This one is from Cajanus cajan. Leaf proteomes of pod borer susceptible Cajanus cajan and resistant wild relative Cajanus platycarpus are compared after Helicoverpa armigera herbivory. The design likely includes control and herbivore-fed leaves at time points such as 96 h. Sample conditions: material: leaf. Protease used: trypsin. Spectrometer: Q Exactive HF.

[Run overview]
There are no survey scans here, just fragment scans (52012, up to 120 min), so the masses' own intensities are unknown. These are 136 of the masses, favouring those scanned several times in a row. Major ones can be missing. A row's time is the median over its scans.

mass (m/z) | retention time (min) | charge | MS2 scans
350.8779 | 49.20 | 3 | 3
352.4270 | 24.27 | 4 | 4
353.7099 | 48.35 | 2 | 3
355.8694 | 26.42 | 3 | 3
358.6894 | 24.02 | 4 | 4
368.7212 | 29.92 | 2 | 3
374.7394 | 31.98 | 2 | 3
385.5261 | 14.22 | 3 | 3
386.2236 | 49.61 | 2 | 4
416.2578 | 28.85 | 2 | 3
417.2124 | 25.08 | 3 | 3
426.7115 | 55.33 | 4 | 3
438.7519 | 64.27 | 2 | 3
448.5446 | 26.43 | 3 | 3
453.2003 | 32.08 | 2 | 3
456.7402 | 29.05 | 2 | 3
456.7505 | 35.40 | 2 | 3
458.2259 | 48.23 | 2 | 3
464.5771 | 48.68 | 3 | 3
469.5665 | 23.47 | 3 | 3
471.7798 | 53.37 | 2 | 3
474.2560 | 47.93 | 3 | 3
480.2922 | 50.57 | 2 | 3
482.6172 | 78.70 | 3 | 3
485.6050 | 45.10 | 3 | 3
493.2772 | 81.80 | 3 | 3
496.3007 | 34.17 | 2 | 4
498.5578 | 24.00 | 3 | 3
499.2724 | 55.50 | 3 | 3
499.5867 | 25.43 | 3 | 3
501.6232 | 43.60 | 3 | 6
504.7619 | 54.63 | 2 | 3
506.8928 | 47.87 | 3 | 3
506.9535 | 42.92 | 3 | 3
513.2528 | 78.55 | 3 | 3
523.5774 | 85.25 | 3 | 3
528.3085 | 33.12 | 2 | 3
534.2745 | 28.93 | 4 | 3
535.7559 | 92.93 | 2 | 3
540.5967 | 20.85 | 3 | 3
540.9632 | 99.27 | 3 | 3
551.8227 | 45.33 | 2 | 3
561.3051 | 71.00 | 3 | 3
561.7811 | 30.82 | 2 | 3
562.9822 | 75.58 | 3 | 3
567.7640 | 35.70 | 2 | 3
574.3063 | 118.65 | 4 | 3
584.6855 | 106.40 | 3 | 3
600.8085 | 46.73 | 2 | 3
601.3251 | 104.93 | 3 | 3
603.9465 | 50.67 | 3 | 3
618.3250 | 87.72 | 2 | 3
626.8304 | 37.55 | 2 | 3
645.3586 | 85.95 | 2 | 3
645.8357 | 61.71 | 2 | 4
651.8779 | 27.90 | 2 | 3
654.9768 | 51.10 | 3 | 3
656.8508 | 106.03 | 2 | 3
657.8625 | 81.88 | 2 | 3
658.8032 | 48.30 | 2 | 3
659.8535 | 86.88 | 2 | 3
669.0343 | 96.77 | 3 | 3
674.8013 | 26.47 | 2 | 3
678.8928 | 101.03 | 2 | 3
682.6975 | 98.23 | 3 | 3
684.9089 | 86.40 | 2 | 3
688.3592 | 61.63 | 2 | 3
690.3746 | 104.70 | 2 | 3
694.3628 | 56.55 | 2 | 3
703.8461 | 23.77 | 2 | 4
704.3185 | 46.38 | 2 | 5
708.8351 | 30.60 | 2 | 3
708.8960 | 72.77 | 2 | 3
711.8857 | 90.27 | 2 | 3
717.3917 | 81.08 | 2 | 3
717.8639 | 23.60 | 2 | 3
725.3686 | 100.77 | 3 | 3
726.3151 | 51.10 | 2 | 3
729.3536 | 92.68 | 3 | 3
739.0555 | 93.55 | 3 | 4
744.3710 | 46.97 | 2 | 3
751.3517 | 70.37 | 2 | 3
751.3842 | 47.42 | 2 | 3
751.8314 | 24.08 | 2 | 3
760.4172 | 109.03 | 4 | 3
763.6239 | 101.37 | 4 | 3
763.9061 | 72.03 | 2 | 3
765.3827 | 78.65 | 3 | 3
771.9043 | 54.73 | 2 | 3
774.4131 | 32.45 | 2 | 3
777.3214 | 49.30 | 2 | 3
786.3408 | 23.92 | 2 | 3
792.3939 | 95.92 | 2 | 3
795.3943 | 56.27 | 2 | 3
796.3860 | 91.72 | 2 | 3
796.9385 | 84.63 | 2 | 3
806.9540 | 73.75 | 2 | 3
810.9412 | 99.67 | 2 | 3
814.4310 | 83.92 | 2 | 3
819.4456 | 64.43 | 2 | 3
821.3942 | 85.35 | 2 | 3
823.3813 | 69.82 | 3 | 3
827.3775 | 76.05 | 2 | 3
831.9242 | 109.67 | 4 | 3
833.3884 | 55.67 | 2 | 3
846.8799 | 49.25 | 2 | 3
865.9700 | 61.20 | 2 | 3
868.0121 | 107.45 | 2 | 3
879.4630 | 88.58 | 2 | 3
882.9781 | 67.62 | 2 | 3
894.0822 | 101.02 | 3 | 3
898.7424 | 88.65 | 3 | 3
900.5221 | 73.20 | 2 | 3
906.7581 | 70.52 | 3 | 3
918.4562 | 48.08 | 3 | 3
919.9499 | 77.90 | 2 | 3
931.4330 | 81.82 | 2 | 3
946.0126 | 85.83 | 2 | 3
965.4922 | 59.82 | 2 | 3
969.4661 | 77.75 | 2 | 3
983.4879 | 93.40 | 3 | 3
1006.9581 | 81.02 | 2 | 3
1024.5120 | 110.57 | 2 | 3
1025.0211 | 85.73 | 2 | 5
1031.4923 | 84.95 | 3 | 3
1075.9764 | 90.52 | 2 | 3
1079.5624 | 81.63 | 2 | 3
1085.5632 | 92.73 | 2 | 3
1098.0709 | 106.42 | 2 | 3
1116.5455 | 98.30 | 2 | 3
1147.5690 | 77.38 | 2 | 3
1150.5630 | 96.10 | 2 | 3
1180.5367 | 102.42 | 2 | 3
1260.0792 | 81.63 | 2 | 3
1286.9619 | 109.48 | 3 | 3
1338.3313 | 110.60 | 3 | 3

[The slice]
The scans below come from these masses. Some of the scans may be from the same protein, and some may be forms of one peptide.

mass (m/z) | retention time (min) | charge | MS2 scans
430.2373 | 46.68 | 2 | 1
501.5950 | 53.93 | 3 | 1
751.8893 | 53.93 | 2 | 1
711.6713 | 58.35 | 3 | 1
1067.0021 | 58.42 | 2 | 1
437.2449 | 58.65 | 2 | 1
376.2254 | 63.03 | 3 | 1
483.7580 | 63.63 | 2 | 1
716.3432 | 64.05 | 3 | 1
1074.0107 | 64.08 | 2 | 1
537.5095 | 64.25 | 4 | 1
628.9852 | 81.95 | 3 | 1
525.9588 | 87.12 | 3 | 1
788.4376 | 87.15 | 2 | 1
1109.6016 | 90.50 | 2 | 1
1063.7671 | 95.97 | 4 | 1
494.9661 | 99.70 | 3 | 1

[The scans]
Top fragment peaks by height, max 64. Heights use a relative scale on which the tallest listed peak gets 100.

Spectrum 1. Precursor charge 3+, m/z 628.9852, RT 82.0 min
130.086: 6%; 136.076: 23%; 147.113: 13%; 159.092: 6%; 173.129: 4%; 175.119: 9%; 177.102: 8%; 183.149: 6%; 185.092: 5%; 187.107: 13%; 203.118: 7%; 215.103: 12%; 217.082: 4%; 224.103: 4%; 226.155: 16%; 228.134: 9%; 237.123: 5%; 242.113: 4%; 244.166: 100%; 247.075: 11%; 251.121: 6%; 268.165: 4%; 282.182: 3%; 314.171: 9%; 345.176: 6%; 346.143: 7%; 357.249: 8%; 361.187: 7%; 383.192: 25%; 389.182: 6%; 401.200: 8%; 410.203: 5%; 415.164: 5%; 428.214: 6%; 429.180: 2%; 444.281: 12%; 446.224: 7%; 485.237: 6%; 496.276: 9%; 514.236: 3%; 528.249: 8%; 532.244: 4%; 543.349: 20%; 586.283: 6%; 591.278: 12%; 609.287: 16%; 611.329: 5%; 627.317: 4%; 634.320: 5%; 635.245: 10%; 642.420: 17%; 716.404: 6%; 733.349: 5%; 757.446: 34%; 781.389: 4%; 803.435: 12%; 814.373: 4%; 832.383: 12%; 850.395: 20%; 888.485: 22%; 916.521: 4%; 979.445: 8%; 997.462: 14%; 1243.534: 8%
Peak labels: y1 +K = 147.11, y2 +P = 244.17, y3 +I = 357.25, y4 +S = 444.28, y5 +V = 543.35, y6 +V = 642.42, y7 +D = 757.45, y8 +M = 888.49, b2 +TD = 217.08, b3 +K = 345.18, b4 +T = 446.22, b5 +Y = 609.29, b8 +PSG = 850.40, b9 +F = 997.46, b11 +MD = 1243.53, y1-NH3 = 130.09, y2-H2O = 226.16, b4-H2O = 428.21, b4-NH3++ = 215.10, b5-H2O = 591.28, b8-H2O = 832.38, b9-H2O = 979.45, int(PS) = 185.09, int(VS) = 187.11, int(PSG-H2O) = 224.10, int(PSG) = 242.11, int(MD) = 247.08, int(DVV) = 314.17, int(MDV) = 346.14, int(PSGF) = 389.18, int(DVVS) = 401.20, int(PSGFMD) = 635.25, Imm-Y = 136.08
Possible identities:
#1 TDKTYPSGFMDVVSIPK 99%
From: 40S ribosomal protein S4-2 (KK1_005701, A0A151U1J2)

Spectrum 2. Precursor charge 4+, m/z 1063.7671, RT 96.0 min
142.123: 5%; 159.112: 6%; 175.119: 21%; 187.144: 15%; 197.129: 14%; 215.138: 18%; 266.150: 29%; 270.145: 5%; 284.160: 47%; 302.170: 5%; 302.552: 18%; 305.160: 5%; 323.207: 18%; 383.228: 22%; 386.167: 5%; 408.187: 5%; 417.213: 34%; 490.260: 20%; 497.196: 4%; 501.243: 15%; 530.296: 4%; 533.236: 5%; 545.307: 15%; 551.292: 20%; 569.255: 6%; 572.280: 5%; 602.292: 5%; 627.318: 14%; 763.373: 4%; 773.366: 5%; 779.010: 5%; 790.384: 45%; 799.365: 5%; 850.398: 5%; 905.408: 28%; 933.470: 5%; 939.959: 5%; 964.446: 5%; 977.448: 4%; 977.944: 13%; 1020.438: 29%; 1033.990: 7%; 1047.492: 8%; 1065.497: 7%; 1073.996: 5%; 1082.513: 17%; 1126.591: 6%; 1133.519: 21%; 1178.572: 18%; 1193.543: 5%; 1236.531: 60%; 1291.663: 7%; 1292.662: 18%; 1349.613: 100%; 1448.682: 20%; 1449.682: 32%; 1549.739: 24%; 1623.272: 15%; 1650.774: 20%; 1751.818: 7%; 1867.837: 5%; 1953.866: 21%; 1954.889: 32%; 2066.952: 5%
Peak labels: nothing assigned
Possible identities: unknown

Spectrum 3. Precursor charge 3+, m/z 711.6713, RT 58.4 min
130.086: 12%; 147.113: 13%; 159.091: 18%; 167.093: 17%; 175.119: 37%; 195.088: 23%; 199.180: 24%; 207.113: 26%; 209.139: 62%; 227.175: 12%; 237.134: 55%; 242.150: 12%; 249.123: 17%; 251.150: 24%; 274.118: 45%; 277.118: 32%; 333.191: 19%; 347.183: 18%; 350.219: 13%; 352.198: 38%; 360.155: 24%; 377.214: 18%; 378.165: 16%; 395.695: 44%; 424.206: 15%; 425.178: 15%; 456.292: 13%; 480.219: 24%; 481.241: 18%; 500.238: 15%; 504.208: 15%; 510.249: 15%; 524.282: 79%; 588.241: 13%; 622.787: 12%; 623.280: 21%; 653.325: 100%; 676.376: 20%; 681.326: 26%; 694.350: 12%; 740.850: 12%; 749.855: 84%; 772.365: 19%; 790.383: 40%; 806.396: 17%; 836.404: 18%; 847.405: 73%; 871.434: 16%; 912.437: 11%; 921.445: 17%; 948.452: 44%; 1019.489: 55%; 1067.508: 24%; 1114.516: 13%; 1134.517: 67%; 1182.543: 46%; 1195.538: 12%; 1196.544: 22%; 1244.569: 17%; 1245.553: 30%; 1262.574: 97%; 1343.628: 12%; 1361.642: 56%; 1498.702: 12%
Peak labels: y1 +R = 175.12, y3 +TT = 377.21, y4 +F = 524.28, y5 +E = 653.33, y6 +H = 790.38, y6++ = 395.70, y7 +G = 847.41, y7++ = 424.21, y8 +T = 948.45, y9 +A = 1019.49, y9++ = 510.25, y10 +D = 1134.52, y11 +Q = 1262.57, y12 +V = 1361.64, y12++ = 681.33, y13 +H = 1498.70, y13++ = 749.86, y14++ +I = 806.40, y16++ +ET = 921.45, b7 = 772.37, b8 +V = 871.43, b10 +QD = 1114.52, b13 +ATG = 1343.63, b14++ +H = 740.85, y11-H2O = 1244.57, y11-NH3 = 1245.55, y11-H2O++ = 622.79, y11-NH3++ = 623.28, y16-H2O++ = 912.44, b3-H2O = 274.12, b5-H2O = 504.21, int(GH-CO) = 167.09, int(GH) = 195.09, int(HV-CO) = 209.14, int(HV) = 237.13, int(FT) = 249.12, int(IH) = 251.15, int(FE) = 277.12, int(IHV) = 350.22, int(TIH) = 352.20, int(FET-H2O) = 360.16, int(FET) = 378.17, int(TGHE) = 425.18, int(HVQD) = 480.22, int(ETIH) = 481.24
Possible identities:
#1 GSFETIHVQDATGHEFTTR 99%
From: a variant or close relative of 40S ribosomal protein S4-2 (KK1_005701, A0A151U1J2)

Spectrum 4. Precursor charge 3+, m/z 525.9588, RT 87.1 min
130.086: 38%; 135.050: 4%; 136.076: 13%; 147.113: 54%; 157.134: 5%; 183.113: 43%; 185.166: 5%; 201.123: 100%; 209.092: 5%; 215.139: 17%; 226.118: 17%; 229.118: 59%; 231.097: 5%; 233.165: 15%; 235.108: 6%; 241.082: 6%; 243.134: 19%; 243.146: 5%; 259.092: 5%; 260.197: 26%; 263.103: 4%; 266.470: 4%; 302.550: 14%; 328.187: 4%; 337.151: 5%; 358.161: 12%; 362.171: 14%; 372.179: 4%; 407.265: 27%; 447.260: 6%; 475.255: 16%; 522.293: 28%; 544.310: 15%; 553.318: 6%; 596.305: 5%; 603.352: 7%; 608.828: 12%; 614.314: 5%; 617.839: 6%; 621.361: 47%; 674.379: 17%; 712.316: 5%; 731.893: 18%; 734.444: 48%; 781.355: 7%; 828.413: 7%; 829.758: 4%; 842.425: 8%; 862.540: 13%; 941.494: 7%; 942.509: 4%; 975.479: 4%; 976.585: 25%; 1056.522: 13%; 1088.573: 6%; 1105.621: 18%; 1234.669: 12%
Peak labels: y1 +K = 147.11, y2 +I = 260.20, y3 +F = 407.27, y4 +D = 522.29, y5 +V = 621.36, y6 +I = 734.44, y7 +K = 862.54, y8 +N = 976.59, y9 +E = 1105.62, y9++ = 553.32, y10 +E = 1234.67, y10++ = 617.84, y11++ +L = 674.38, y12++ +D = 731.89, b2 +LD = 229.12, b7 = 842.43, y1-NH3 = 130.09, y5-H2O = 603.35, y9-H2O++ = 544.31, y10-H2O++ = 608.83, a2 = 201.12, int(LE-CO) = 215.14, int(EE-CO) = 231.10, int(DF-CO) = 235.11, int(EE-H2O) = 241.08, int(LE) = 243.13, int(NK) = 243.15, int(EE) = 259.09, int(DF) = 263.10, int(IVD) = 328.19, int(DLE) = 358.16, int(VDF) = 362.17, int(LEE) = 372.18, int(IVDF) = 475.26
Possible identities:
#1 LDLEENKIVDFIK 99%
From: 40S ribosomal protein S4-2 (KK1_005701, A0A151U1J2)

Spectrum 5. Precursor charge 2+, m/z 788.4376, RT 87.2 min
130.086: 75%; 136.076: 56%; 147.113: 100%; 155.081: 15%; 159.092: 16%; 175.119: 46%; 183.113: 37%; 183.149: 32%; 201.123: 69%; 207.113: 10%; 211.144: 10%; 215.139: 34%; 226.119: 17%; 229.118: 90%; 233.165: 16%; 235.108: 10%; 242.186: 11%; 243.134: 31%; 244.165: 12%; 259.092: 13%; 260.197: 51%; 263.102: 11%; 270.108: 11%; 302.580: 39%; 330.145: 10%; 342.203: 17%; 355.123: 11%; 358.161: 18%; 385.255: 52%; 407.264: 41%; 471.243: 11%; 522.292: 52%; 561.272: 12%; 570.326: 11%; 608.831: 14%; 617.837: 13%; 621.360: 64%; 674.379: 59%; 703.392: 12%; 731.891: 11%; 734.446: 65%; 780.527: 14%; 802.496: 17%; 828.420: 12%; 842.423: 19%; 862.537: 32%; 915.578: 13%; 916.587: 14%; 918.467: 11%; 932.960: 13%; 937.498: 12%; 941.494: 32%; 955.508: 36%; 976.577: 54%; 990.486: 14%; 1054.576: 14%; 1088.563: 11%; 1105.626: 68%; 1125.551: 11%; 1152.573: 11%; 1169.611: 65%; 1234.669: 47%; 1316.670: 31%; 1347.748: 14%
The same neutral mass as scan 4, in a different charge state and at about the same time. Shared peaks include scan 4's y6, y7, y8, y9, y10, y10++, y11++ and y12++.
Peak labels: y1 +K = 147.11, y2 +I = 260.20, y3 +F = 407.26, y4 +D = 522.29, y5 +V = 621.36, y6 +I = 734.45, y7 +K = 862.54, y8 +N = 976.58, y9 +E = 1105.63, y10 +E = 1234.67, y10++ = 617.84, y11 +L = 1347.75, y11++ = 674.38, y12++ +D = 731.89, b2 +LD = 229.12, b3 +L = 342.20, b4 +E = 471.24, b7 +ENK = 842.42, b8 +I = 955.51, b9 +V = 1054.58, b10 +D = 1169.61, b11 +F = 1316.67, y1-NH3 = 130.09, y2-H2O = 242.19, y10-H2O++ = 608.83, b8-H2O = 937.50, b10-NH3 = 1152.57, a2 = 201.12, int(LE-CO) = 215.14, int(DF-CO) = 235.11, int(LE) = 243.13, int(EE) = 259.09, int(DF) = 263.10, int(DLE) = 358.16
Possible identities:
#1 LDLEENKIVDFIK 99%
From: 40S ribosomal protein S4-2 (KK1_005701, A0A151U1J2)

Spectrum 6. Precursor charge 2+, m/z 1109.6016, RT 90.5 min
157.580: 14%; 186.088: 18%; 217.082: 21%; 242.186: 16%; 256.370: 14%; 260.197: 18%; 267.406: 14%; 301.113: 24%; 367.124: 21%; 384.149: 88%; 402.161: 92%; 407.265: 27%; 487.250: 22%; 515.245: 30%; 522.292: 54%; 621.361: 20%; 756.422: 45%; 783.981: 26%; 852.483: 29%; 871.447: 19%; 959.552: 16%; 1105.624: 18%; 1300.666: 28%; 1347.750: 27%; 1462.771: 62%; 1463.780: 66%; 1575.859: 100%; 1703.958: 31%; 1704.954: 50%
Compared with scan 5, this peptide measures about 642.33 Da heavier. Shared peaks include that scan's y2, y3, y4, y5, y9 and y11. Moved by the same mass: scan 5's b2 to 871.45 (b8 here).
Peak labels: y2 +IK = 260.20, y3 +F = 407.27, y4 +D = 522.29, y5 +V = 621.36, y9 = 1105.62, y11 +LE = 1347.75, y12 +D = 1462.77, y13 +L = 1575.86, y14 +K = 1703.96, y14++ = 852.48, y16++ +TI = 959.55, b2 +AN = 186.09, b3 +D = 301.11, b4 +T = 402.16, b5 +I = 515.25, b7 +KL = 756.42, b8 +D = 871.45, y2-H2O = 242.19, b4-H2O = 384.15, a5 = 487.25, int(DT) = 217.08, y12 isotope = 1463.78, y14 isotope = 1704.95
Possible identities:
#1 ANDTIKLDLEENKIVDFIK 99%
From: 40S ribosomal protein S4-2 (KK1_005701, A0A151U1J2)

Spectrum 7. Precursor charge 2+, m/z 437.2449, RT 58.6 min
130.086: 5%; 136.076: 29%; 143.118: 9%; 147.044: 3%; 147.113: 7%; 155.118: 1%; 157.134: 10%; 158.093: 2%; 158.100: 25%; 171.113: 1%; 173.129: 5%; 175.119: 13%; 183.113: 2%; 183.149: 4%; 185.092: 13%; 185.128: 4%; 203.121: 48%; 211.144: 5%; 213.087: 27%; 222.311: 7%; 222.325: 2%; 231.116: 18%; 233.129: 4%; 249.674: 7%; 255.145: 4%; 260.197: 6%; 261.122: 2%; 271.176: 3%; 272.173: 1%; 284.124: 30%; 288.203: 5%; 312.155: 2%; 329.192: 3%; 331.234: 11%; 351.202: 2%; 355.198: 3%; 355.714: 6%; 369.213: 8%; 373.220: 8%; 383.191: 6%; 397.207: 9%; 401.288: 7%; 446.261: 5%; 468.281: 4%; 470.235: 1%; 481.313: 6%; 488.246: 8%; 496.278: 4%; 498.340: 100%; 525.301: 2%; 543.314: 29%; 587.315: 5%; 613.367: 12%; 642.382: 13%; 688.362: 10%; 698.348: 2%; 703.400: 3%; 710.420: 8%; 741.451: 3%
Peak labels: y1 +R = 175.12, y2 +I = 288.20, y3 +L = 401.29, y4 +P = 498.34, y4++ = 249.67, y5 +D = 613.37, y6 +P = 710.42, y6++ = 355.71, b2 +YP = 261.12, y1-NH3 = 158.09, y2-NH3 = 271.18, y4-NH3 = 481.31, a2 = 233.13, Imm-Y = 136.08
Possible identities:
#1 YPDPLIR 99%
From: a variant or close relative of 40S ribosomal protein S4-2 (KK1_005701, A0A151U1J2)

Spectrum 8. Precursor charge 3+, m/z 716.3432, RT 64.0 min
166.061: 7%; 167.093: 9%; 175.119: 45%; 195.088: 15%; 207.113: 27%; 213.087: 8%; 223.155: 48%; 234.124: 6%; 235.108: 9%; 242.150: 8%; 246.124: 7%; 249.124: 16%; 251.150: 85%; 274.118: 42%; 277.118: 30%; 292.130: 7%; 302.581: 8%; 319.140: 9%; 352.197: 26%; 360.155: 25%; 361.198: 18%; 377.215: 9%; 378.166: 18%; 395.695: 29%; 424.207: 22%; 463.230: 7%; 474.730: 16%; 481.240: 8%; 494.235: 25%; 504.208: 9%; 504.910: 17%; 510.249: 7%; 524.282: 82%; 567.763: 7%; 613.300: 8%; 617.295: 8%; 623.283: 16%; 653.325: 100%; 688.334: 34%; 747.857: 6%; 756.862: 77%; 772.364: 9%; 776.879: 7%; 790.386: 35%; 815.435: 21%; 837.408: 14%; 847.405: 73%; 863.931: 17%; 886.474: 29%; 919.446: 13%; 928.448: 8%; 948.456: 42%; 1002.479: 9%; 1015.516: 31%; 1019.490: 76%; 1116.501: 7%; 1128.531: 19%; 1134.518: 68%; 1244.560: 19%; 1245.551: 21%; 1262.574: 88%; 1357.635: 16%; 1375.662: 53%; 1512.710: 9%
Peak labels: y1 +R = 175.12, y3 +TT = 377.22, y4 +F = 524.28, y5 +E = 653.33, y6 +H = 790.39, y6++ = 395.70, y7 +G = 847.41, y7++ = 424.21, y8 +T = 948.46, y8++ = 474.73, y9 +A = 1019.49, y9++ = 510.25, y10 +D = 1134.52, y10++ = 567.76, y11 +Q = 1262.57, y12 +L = 1375.66, y12++ = 688.33, y13 +H = 1512.71, y13++ = 756.86, y15++ +TI = 863.93, y16++ +E = 928.45, b3 +GSF = 292.13, b7 = 772.36, b10 +LQD = 1128.53, b13 +ATG = 1357.64, b14++ +H = 747.86, y10-H2O = 1116.50, y11-H2O = 1244.56, y11-NH3 = 1245.55, y11-NH3++ = 623.28, y16-H2O++ = 919.45, b3-H2O = 274.12, b5-H2O = 504.21, b6-H2O = 617.30, int(GH-CO) = 167.09, int(GH) = 195.09, int(SF-CO) = 207.11, int(IH-CO) = 223.16, int(SF) = 235.11, int(LQ) = 242.15, int(FT) = 249.12, int(IH) = 251.15, int(FE) = 277.12, int(TIH) = 352.20, int(FET-H2O) = 360.16, int(FET) = 378.17, int(ETIH) = 481.24, int(HLQD) = 494.24
Possible identities:
#1 GSFETIHLQDATGHEFTTR 65%
#2 GSFETIHIQDATGHEFTTR 30%
Leucine and isoleucine cannot be told apart here.
From: 40S ribosomal protein S4-2 (KK1_005701, A0A151U1J2)

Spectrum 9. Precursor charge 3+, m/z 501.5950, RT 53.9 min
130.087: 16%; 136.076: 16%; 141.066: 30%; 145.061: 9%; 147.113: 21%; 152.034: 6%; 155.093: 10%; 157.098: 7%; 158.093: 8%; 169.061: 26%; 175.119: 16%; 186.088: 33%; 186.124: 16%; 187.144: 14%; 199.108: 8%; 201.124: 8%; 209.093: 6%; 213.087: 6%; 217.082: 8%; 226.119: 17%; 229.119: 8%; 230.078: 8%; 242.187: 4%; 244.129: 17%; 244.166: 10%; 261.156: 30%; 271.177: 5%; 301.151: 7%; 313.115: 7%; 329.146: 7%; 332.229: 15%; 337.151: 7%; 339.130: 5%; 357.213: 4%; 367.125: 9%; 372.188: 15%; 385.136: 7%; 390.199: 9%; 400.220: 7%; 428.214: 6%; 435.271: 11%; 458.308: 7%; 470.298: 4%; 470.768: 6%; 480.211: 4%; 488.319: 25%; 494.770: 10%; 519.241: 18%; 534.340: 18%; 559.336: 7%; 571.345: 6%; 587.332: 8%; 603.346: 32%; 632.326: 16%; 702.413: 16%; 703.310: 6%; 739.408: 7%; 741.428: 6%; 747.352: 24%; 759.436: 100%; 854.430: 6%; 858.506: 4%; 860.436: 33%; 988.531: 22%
Against scan 6, the neutral mass is about 715.43 Da lighter. The peaks in common include that scan's b2. Shifted by that mass: that scan's y9 to 390.20 (y3 here), y11 to 632.33 (y5 here), y12 to 747.35 (y6 here), y13 to 860.44 (y7 here), y14 to 988.53 (y8 here).
Peak labels: y1 +K = 147.11, y2 +N = 261.16, y3 +E = 390.20, y4 +E = 519.24, y5 +L = 632.33, y6 +D = 747.35, y7 +L = 860.44, y8 +K = 988.53, y8++ = 494.77, b2 +AN = 186.09, y1-NH3 = 130.09, y2-NH3 = 244.13, y3-H2O = 372.19, b2-NH3 = 169.06, b4-NH3 = 385.14, b8-NH3 = 854.43, a2 = 158.09, int(KLD) = 357.21, int(IKLD) = 470.30
Possible identities:
#1 ANDTIKLDLEENK 99%
From: 40S ribosomal protein S4-2 (KK1_005701, A0A151U1J2)

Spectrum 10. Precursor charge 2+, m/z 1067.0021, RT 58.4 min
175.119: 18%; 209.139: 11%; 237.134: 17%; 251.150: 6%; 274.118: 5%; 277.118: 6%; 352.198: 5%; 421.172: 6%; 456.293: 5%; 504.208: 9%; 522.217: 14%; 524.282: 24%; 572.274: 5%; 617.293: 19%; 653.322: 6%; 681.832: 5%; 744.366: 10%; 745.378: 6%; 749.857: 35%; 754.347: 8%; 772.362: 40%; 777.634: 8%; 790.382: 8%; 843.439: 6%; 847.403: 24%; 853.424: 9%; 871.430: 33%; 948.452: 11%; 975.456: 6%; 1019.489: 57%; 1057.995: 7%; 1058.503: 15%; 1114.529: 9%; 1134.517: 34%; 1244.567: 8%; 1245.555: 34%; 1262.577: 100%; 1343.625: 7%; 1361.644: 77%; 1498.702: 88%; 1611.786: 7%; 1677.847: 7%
The same neutral mass as scan 3, in a different charge state and at about the same time. Shared peaks include that scan's y7, y8, y9, y10, y11, y12, y13 and y13++.
Peak labels: y1 +R = 175.12, y4 +FTT = 524.28, y5 +E = 653.32, y6 +H = 790.38, y7 +G = 847.40, y8 +T = 948.45, y9 +A = 1019.49, y10 +D = 1134.52, y11 +Q = 1262.58, y12 +V = 1361.64, y13 +H = 1498.70, y13++ = 749.86, y14 +I = 1611.79, b4 = 421.17, b5 +T = 522.22, b7 +IH = 772.36, b8 +V = 871.43, b13 = 1343.63, y11-H2O = 1244.57, y11-NH3 = 1245.56, b3-H2O = 274.12, b5-H2O = 504.21, b6-H2O = 617.29, b7-H2O = 754.35, b8-H2O = 853.42, a7 = 744.37, a8 = 843.44, precursor-H2O++ = 1058.00, int(HV-CO) = 209.14, int(HV) = 237.13, int(IH) = 251.15, int(FE) = 277.12, int(TIH) = 352.20, precursor-H2O++ isotope = 1058.50
Possible identities:
#1 GSFETIHVQDATGHEFTTR 99%
From: a variant or close relative of 40S ribosomal protein S4-2 (KK1_005701, A0A151U1J2)

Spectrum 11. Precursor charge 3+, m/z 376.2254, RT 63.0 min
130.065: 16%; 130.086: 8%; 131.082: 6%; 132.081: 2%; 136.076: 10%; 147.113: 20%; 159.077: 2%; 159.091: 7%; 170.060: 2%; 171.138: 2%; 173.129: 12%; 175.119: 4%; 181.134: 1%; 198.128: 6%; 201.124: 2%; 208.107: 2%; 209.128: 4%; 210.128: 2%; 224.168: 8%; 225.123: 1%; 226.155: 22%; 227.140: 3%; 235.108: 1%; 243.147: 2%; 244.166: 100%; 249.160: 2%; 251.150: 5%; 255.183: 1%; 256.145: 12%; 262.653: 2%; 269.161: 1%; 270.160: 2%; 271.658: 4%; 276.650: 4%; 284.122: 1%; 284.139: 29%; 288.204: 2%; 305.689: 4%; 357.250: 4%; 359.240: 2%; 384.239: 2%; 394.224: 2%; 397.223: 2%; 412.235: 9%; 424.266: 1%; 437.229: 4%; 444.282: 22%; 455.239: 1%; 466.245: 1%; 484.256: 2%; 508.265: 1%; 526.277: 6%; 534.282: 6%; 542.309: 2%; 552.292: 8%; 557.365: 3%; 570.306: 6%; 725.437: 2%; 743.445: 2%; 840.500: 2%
Peak labels: y1 +K = 147.11, y2 +P = 244.17, y3 +L = 357.25, y4 +S = 444.28, y5 +I = 557.37, y6 +W = 743.45, y7 +P = 840.50, b2 +GT = 159.08, b5 +KPW = 570.31, y1-NH3 = 130.09, y2-H2O = 226.16, y2-NH3 = 227.14, y6-H2O = 725.44, y7-NH3++ = 412.24, b3-H2O = 269.16, b5-H2O = 552.29, b5-H2O++ = 276.65, a2 = 131.08, a5 = 542.31, int(IS-CO) = 173.13, int(IS) = 201.12, int(PW-CO) = 256.15, int(PW) = 284.14, int(PWI) = 397.22, int(PWIS) = 484.26, Imm-W = 159.09
Possible identities:
#1 GTKPWISLPK 99%
From: a variant or close relative of 40S ribosomal protein S4-2 (KK1_005701, A0A151U1J2)

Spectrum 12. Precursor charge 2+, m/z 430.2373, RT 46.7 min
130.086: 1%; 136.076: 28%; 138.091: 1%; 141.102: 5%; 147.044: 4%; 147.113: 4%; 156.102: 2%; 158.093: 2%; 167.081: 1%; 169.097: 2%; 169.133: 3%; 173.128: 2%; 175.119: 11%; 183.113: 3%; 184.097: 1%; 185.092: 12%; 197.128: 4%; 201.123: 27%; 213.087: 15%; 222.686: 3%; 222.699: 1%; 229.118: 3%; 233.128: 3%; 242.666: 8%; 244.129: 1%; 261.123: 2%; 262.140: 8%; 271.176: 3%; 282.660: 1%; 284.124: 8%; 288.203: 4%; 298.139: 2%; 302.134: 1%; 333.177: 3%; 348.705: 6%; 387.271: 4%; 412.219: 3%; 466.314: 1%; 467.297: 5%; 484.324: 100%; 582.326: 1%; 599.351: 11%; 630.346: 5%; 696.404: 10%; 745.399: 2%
Peak labels: y1 +R = 175.12, y2 +I = 288.20, y3 +V = 387.27, y4 +P = 484.32, y4++ = 242.67, y5 +D = 599.35, y6 +P = 696.40, y6++ = 348.71, b2 +YP = 261.12, y1-NH3 = 158.09, y2-NH3 = 271.18, y4-H2O = 466.31, y4-NH3 = 467.30, y5-NH3 = 582.33, a2 = 233.13, int(PV-CO) = 169.13, int(PD-CO) = 185.09, int(PV) = 197.13, int(PD) = 213.09, Imm-Y = 136.08
Possible identities:
#1 YPDPVIR 99%
From: 40S ribosomal protein S4-2 (KK1_005701, A0A151U1J2)

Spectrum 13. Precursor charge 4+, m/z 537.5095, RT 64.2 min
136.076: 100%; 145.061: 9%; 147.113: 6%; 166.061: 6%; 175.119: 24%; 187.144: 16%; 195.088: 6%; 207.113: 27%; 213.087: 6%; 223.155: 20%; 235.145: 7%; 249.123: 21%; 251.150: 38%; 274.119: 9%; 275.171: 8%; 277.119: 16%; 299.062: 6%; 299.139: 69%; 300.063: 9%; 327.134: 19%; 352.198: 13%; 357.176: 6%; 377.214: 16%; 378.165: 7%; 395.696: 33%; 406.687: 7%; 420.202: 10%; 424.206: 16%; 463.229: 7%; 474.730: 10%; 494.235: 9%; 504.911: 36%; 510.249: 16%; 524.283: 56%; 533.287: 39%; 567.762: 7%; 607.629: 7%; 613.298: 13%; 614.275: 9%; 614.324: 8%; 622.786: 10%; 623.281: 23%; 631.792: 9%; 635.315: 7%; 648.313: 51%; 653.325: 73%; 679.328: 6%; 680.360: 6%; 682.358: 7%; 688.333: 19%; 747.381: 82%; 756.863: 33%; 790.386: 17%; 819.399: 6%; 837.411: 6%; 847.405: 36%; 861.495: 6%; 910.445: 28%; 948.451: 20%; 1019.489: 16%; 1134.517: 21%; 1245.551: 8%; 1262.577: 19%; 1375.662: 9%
Peak labels: y1 +R = 175.12, y3 +TT = 377.21, y4 +F = 524.28, y5 +E = 653.33, y6 +H = 790.39, y6++ = 395.70, y7 +G = 847.41, y7++ = 424.21, y8 +T = 948.45, y8++ = 474.73, y9 +A = 1019.49, y9++ = 510.25, y10 +D = 1134.52, y10++ = 567.76, y11 +Q = 1262.58, y11++ = 631.79, y12 +L = 1375.66, y12++ = 688.33, y13++ +H = 756.86, y13+++ = 504.91, b2 +GS = 145.06, b13++ = 679.33, y11-NH3 = 1245.55, y11-H2O++ = 622.79, y11-NH3++ = 623.28, b3-H2O = 274.12, int(GH) = 195.09, int(IH-CO) = 223.16, int(FT) = 249.12, int(IH) = 251.15, int(FE) = 277.12, int(TIH) = 352.20, int(LQD) = 357.18, int(FET) = 378.17, int(HLQD) = 494.24
Possible identities:
#1 GSFETIHLQDATGHEFTTR 65%
#2 GSFETIHIQDATGHEFTTR 30%
Leucine and isoleucine cannot be told apart here.
From: 40S ribosomal protein S4-2 (KK1_005701, A0A151U1J2)
Likely interfering peptide: YYVDLMNR/2 at m/z 537.26, with b2 = 327.13, y3 = 420.20, y4 = 533.29, y5 = 648.31, y6 = 747.38, y7 = 910.45

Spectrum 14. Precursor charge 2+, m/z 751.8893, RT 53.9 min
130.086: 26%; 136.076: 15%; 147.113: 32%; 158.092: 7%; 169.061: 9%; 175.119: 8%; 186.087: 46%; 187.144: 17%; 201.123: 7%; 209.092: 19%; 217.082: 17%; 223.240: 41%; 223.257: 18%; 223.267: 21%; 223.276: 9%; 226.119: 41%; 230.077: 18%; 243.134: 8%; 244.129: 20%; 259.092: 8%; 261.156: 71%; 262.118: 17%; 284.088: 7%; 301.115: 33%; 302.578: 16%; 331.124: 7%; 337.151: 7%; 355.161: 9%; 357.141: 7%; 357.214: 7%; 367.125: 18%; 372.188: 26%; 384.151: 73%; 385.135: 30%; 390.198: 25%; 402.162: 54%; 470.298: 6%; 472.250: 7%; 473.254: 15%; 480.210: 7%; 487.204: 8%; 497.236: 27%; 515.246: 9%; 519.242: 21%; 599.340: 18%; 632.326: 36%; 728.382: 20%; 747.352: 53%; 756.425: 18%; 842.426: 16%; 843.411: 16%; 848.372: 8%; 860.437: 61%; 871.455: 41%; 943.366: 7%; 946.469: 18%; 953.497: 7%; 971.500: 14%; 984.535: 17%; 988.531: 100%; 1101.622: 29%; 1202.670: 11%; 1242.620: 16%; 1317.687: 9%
The same neutral mass as scan 9, in a different charge state and at about the same time. Shared peaks include scan 9's y1, y2, y3, y4, y5, y6, y7 and y8.
Peak labels: y1 +K = 147.11, y2 +N = 261.16, y3 +E = 390.20, y4 +E = 519.24, y5 +L = 632.33, y6 +D = 747.35, y7 +L = 860.44, y8 +K = 988.53, y9 +I = 1101.62, y10 +T = 1202.67, y11 +D = 1317.69, b2 +AN = 186.09, b3 +D = 301.12, b4 +T = 402.16, b5 +I = 515.25, b7 +KL = 756.43, b8 +D = 871.46, b9 +L = 984.54, b11 +EE = 1242.62, y1-NH3 = 130.09, y2-NH3 = 244.13, y3-H2O = 372.19, y7-H2O = 842.43, y7-NH3 = 843.41, y8-NH3 = 971.50, b2-NH3 = 169.06, b3-NH3 = 284.09, b4-H2O = 384.15, b4-NH3 = 385.14, b5-H2O = 497.24, a2 = 158.09, int(DT) = 217.08, int(ND) = 230.08, int(LE) = 243.13, int(EE) = 259.09, int(NDT) = 331.12, int(KLD) = 357.21, int(IKLD) = 470.30, int(DLEE) = 487.20
Possible identities:
#1 ANDTIKLDLEENK 99%
From: 40S ribosomal protein S4-2 (KK1_005701, A0A151U1J2)

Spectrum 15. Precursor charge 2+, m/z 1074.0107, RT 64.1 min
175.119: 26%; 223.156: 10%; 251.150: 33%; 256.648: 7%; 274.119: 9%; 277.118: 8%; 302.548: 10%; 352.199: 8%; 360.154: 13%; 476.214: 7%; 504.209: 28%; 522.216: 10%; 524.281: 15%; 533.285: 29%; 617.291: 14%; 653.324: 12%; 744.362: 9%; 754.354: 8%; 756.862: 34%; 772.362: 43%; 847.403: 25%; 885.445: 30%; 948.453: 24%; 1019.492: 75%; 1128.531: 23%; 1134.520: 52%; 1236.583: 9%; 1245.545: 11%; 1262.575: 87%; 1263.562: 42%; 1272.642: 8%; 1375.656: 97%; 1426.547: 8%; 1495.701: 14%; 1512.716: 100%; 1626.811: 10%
Peak labels: y1 +R = 175.12, y4 +FTT = 524.28, y5 +E = 653.32, y7 +GH = 847.40, y8 +T = 948.45, y9 +A = 1019.49, y10 +D = 1134.52, y11 +Q = 1262.58, y12 +L = 1375.66, y13 +H = 1512.72, y13++ = 756.86, b5 = 522.22, b7 +IH = 772.36, b8 +L = 885.45, b10 +QD = 1128.53, y11-NH3 = 1245.55, y13-NH3 = 1495.70, b3-H2O = 274.12, b5-H2O = 504.21, b6-H2O = 617.29, b7-H2O = 754.35, a7 = 744.36, int(IH-CO) = 223.16, int(IH) = 251.15, int(FE) = 277.12, int(TIH) = 352.20
Possible identities:
#1 GSFETIHLQDATGHEFTTR 65%
#2 GSFETIHIQDATGHEFTTR 30%
Leucine and isoleucine cannot be told apart here.
From: 40S ribosomal protein S4-2 (KK1_005701, A0A151U1J2)

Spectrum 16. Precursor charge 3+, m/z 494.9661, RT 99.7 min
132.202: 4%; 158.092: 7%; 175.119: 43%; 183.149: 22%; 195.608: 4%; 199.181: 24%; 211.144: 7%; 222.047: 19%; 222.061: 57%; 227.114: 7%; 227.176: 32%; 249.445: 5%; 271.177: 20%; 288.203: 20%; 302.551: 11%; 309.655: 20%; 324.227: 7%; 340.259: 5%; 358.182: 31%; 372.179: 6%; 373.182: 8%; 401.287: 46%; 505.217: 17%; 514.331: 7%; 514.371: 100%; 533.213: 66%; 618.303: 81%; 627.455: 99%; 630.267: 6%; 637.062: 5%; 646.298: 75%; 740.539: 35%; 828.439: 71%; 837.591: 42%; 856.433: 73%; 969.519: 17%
Peak labels: y1 +R = 175.12, y2 +L = 288.20, y3 +I = 401.29, y4 +L = 514.37, y5 +I = 627.46, y6 +L = 740.54, y7 +P = 837.59, b3 +SRE = 373.18, b4 +C(cam) = 533.21, b5 +L = 646.30, b6++ +P = 372.18, b7 +L = 856.43, b8 +I = 969.52, y1-NH3 = 158.09, y2-NH3 = 271.18, b2-NH3 = 227.11, a4 = 505.22, a5 = 618.30, a7 = 828.44, int(LP-CO) = 183.15, int(LI-CO) = 199.18, int(LP) = 211.14, int(LI) = 227.18, int(LPL) = 324.23, int(LIL) = 340.26
Possible identities:
#1 SREC(cam)LPLILILR 99%
From: 40S ribosomal protein S4-2 (KK1_005701, A0A151U1J2)

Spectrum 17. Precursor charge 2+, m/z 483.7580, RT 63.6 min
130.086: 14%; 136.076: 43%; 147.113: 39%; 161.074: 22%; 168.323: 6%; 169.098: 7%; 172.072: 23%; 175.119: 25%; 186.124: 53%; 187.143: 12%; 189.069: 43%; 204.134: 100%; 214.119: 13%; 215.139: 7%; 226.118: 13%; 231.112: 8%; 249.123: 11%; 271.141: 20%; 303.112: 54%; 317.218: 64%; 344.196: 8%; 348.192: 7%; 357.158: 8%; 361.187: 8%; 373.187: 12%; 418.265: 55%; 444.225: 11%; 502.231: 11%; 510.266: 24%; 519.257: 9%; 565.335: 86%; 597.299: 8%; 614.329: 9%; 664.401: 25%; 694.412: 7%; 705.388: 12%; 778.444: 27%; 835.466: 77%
Peak labels: y1 +K = 147.11, y2 +G = 204.13, y3 +I = 317.22, y4 +T = 418.27, y5 +F = 565.34, y6 +V = 664.40, y7 +N = 778.44, y8 +G = 835.47, b2 +MG = 189.07, b3 +N = 303.11, y1-NH3 = 130.09, y2-H2O = 186.12, a2 = 161.07, int(GN) = 172.07, int(TI-CO) = 187.14, int(NV) = 214.12, int(TI) = 215.14, int(FT-H2O) = 231.11, int(FT) = 249.12, int(GNV) = 271.14, int(VFT) = 348.19, int(NVF) = 361.19
Possible identities:
#1 MGNVFTIGK 99%
From: 40S ribosomal protein S4-2 (KK1_005701, A0A151U1J2)

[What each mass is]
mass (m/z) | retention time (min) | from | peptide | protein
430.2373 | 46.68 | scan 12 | YPDPVIR | 40S ribosomal protein S4-2 (A0A151U1J2)
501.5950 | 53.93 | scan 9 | ANDTIKLDLEENK | 40S ribosomal protein S4-2 (A0A151U1J2)
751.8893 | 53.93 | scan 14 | ANDTIKLDLEENK | 40S ribosomal protein S4-2 (A0A151U1J2)
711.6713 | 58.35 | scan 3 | GSFETIHVQDATGHEFTTR | a variant or close relative of 40S ribosomal protein S4-2 (A0A151U1J2)
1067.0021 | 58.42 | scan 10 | GSFETIHVQDATGHEFTTR | a variant or close relative of 40S ribosomal protein S4-2 (A0A151U1J2)
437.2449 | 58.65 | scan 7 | YPDPLIR | a variant or close relative of 40S ribosomal protein S4-2 (A0A151U1J2)
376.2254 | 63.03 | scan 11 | GTKPWISLPK | a variant or close relative of 40S ribosomal protein S4-2 (A0A151U1J2)
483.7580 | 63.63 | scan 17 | MGNVFTIGK | 40S ribosomal protein S4-2 (A0A151U1J2)
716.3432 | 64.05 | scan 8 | GSFETIHLQDATGHEFTTR (I or L uncertain) | 40S ribosomal protein S4-2 (A0A151U1J2)
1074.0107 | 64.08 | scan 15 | GSFETIHLQDATGHEFTTR (I or L uncertain) | 40S ribosomal protein S4-2 (A0A151U1J2)
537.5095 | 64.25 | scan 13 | GSFETIHLQDATGHEFTTR (I or L uncertain) | 40S ribosomal protein S4-2 (A0A151U1J2)
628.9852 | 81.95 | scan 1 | TDKTYPSGFMDVVSIPK | 40S ribosomal protein S4-2 (A0A151U1J2)
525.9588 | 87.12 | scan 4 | LDLEENKIVDFIK | 40S ribosomal protein S4-2 (A0A151U1J2)
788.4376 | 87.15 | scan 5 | LDLEENKIVDFIK | 40S ribosomal protein S4-2 (A0A151U1J2)
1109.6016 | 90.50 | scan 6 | ANDTIKLDLEENKIVDFIK | 40S ribosomal protein S4-2 (A0A151U1J2)
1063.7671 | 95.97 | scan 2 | unknown | -
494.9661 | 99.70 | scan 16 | SREC(cam)LPLILILR | 40S ribosomal protein S4-2 (A0A151U1J2)

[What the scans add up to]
- Scans 1, 3, 4, 5, 6, 7, 8, 9, 10, 11, 12, 13, 14, 15, 16 and 17: 11 peptides of 40S ribosomal protein S4-2 (KK1_005701, A0A151U1J2) or of its close relatives.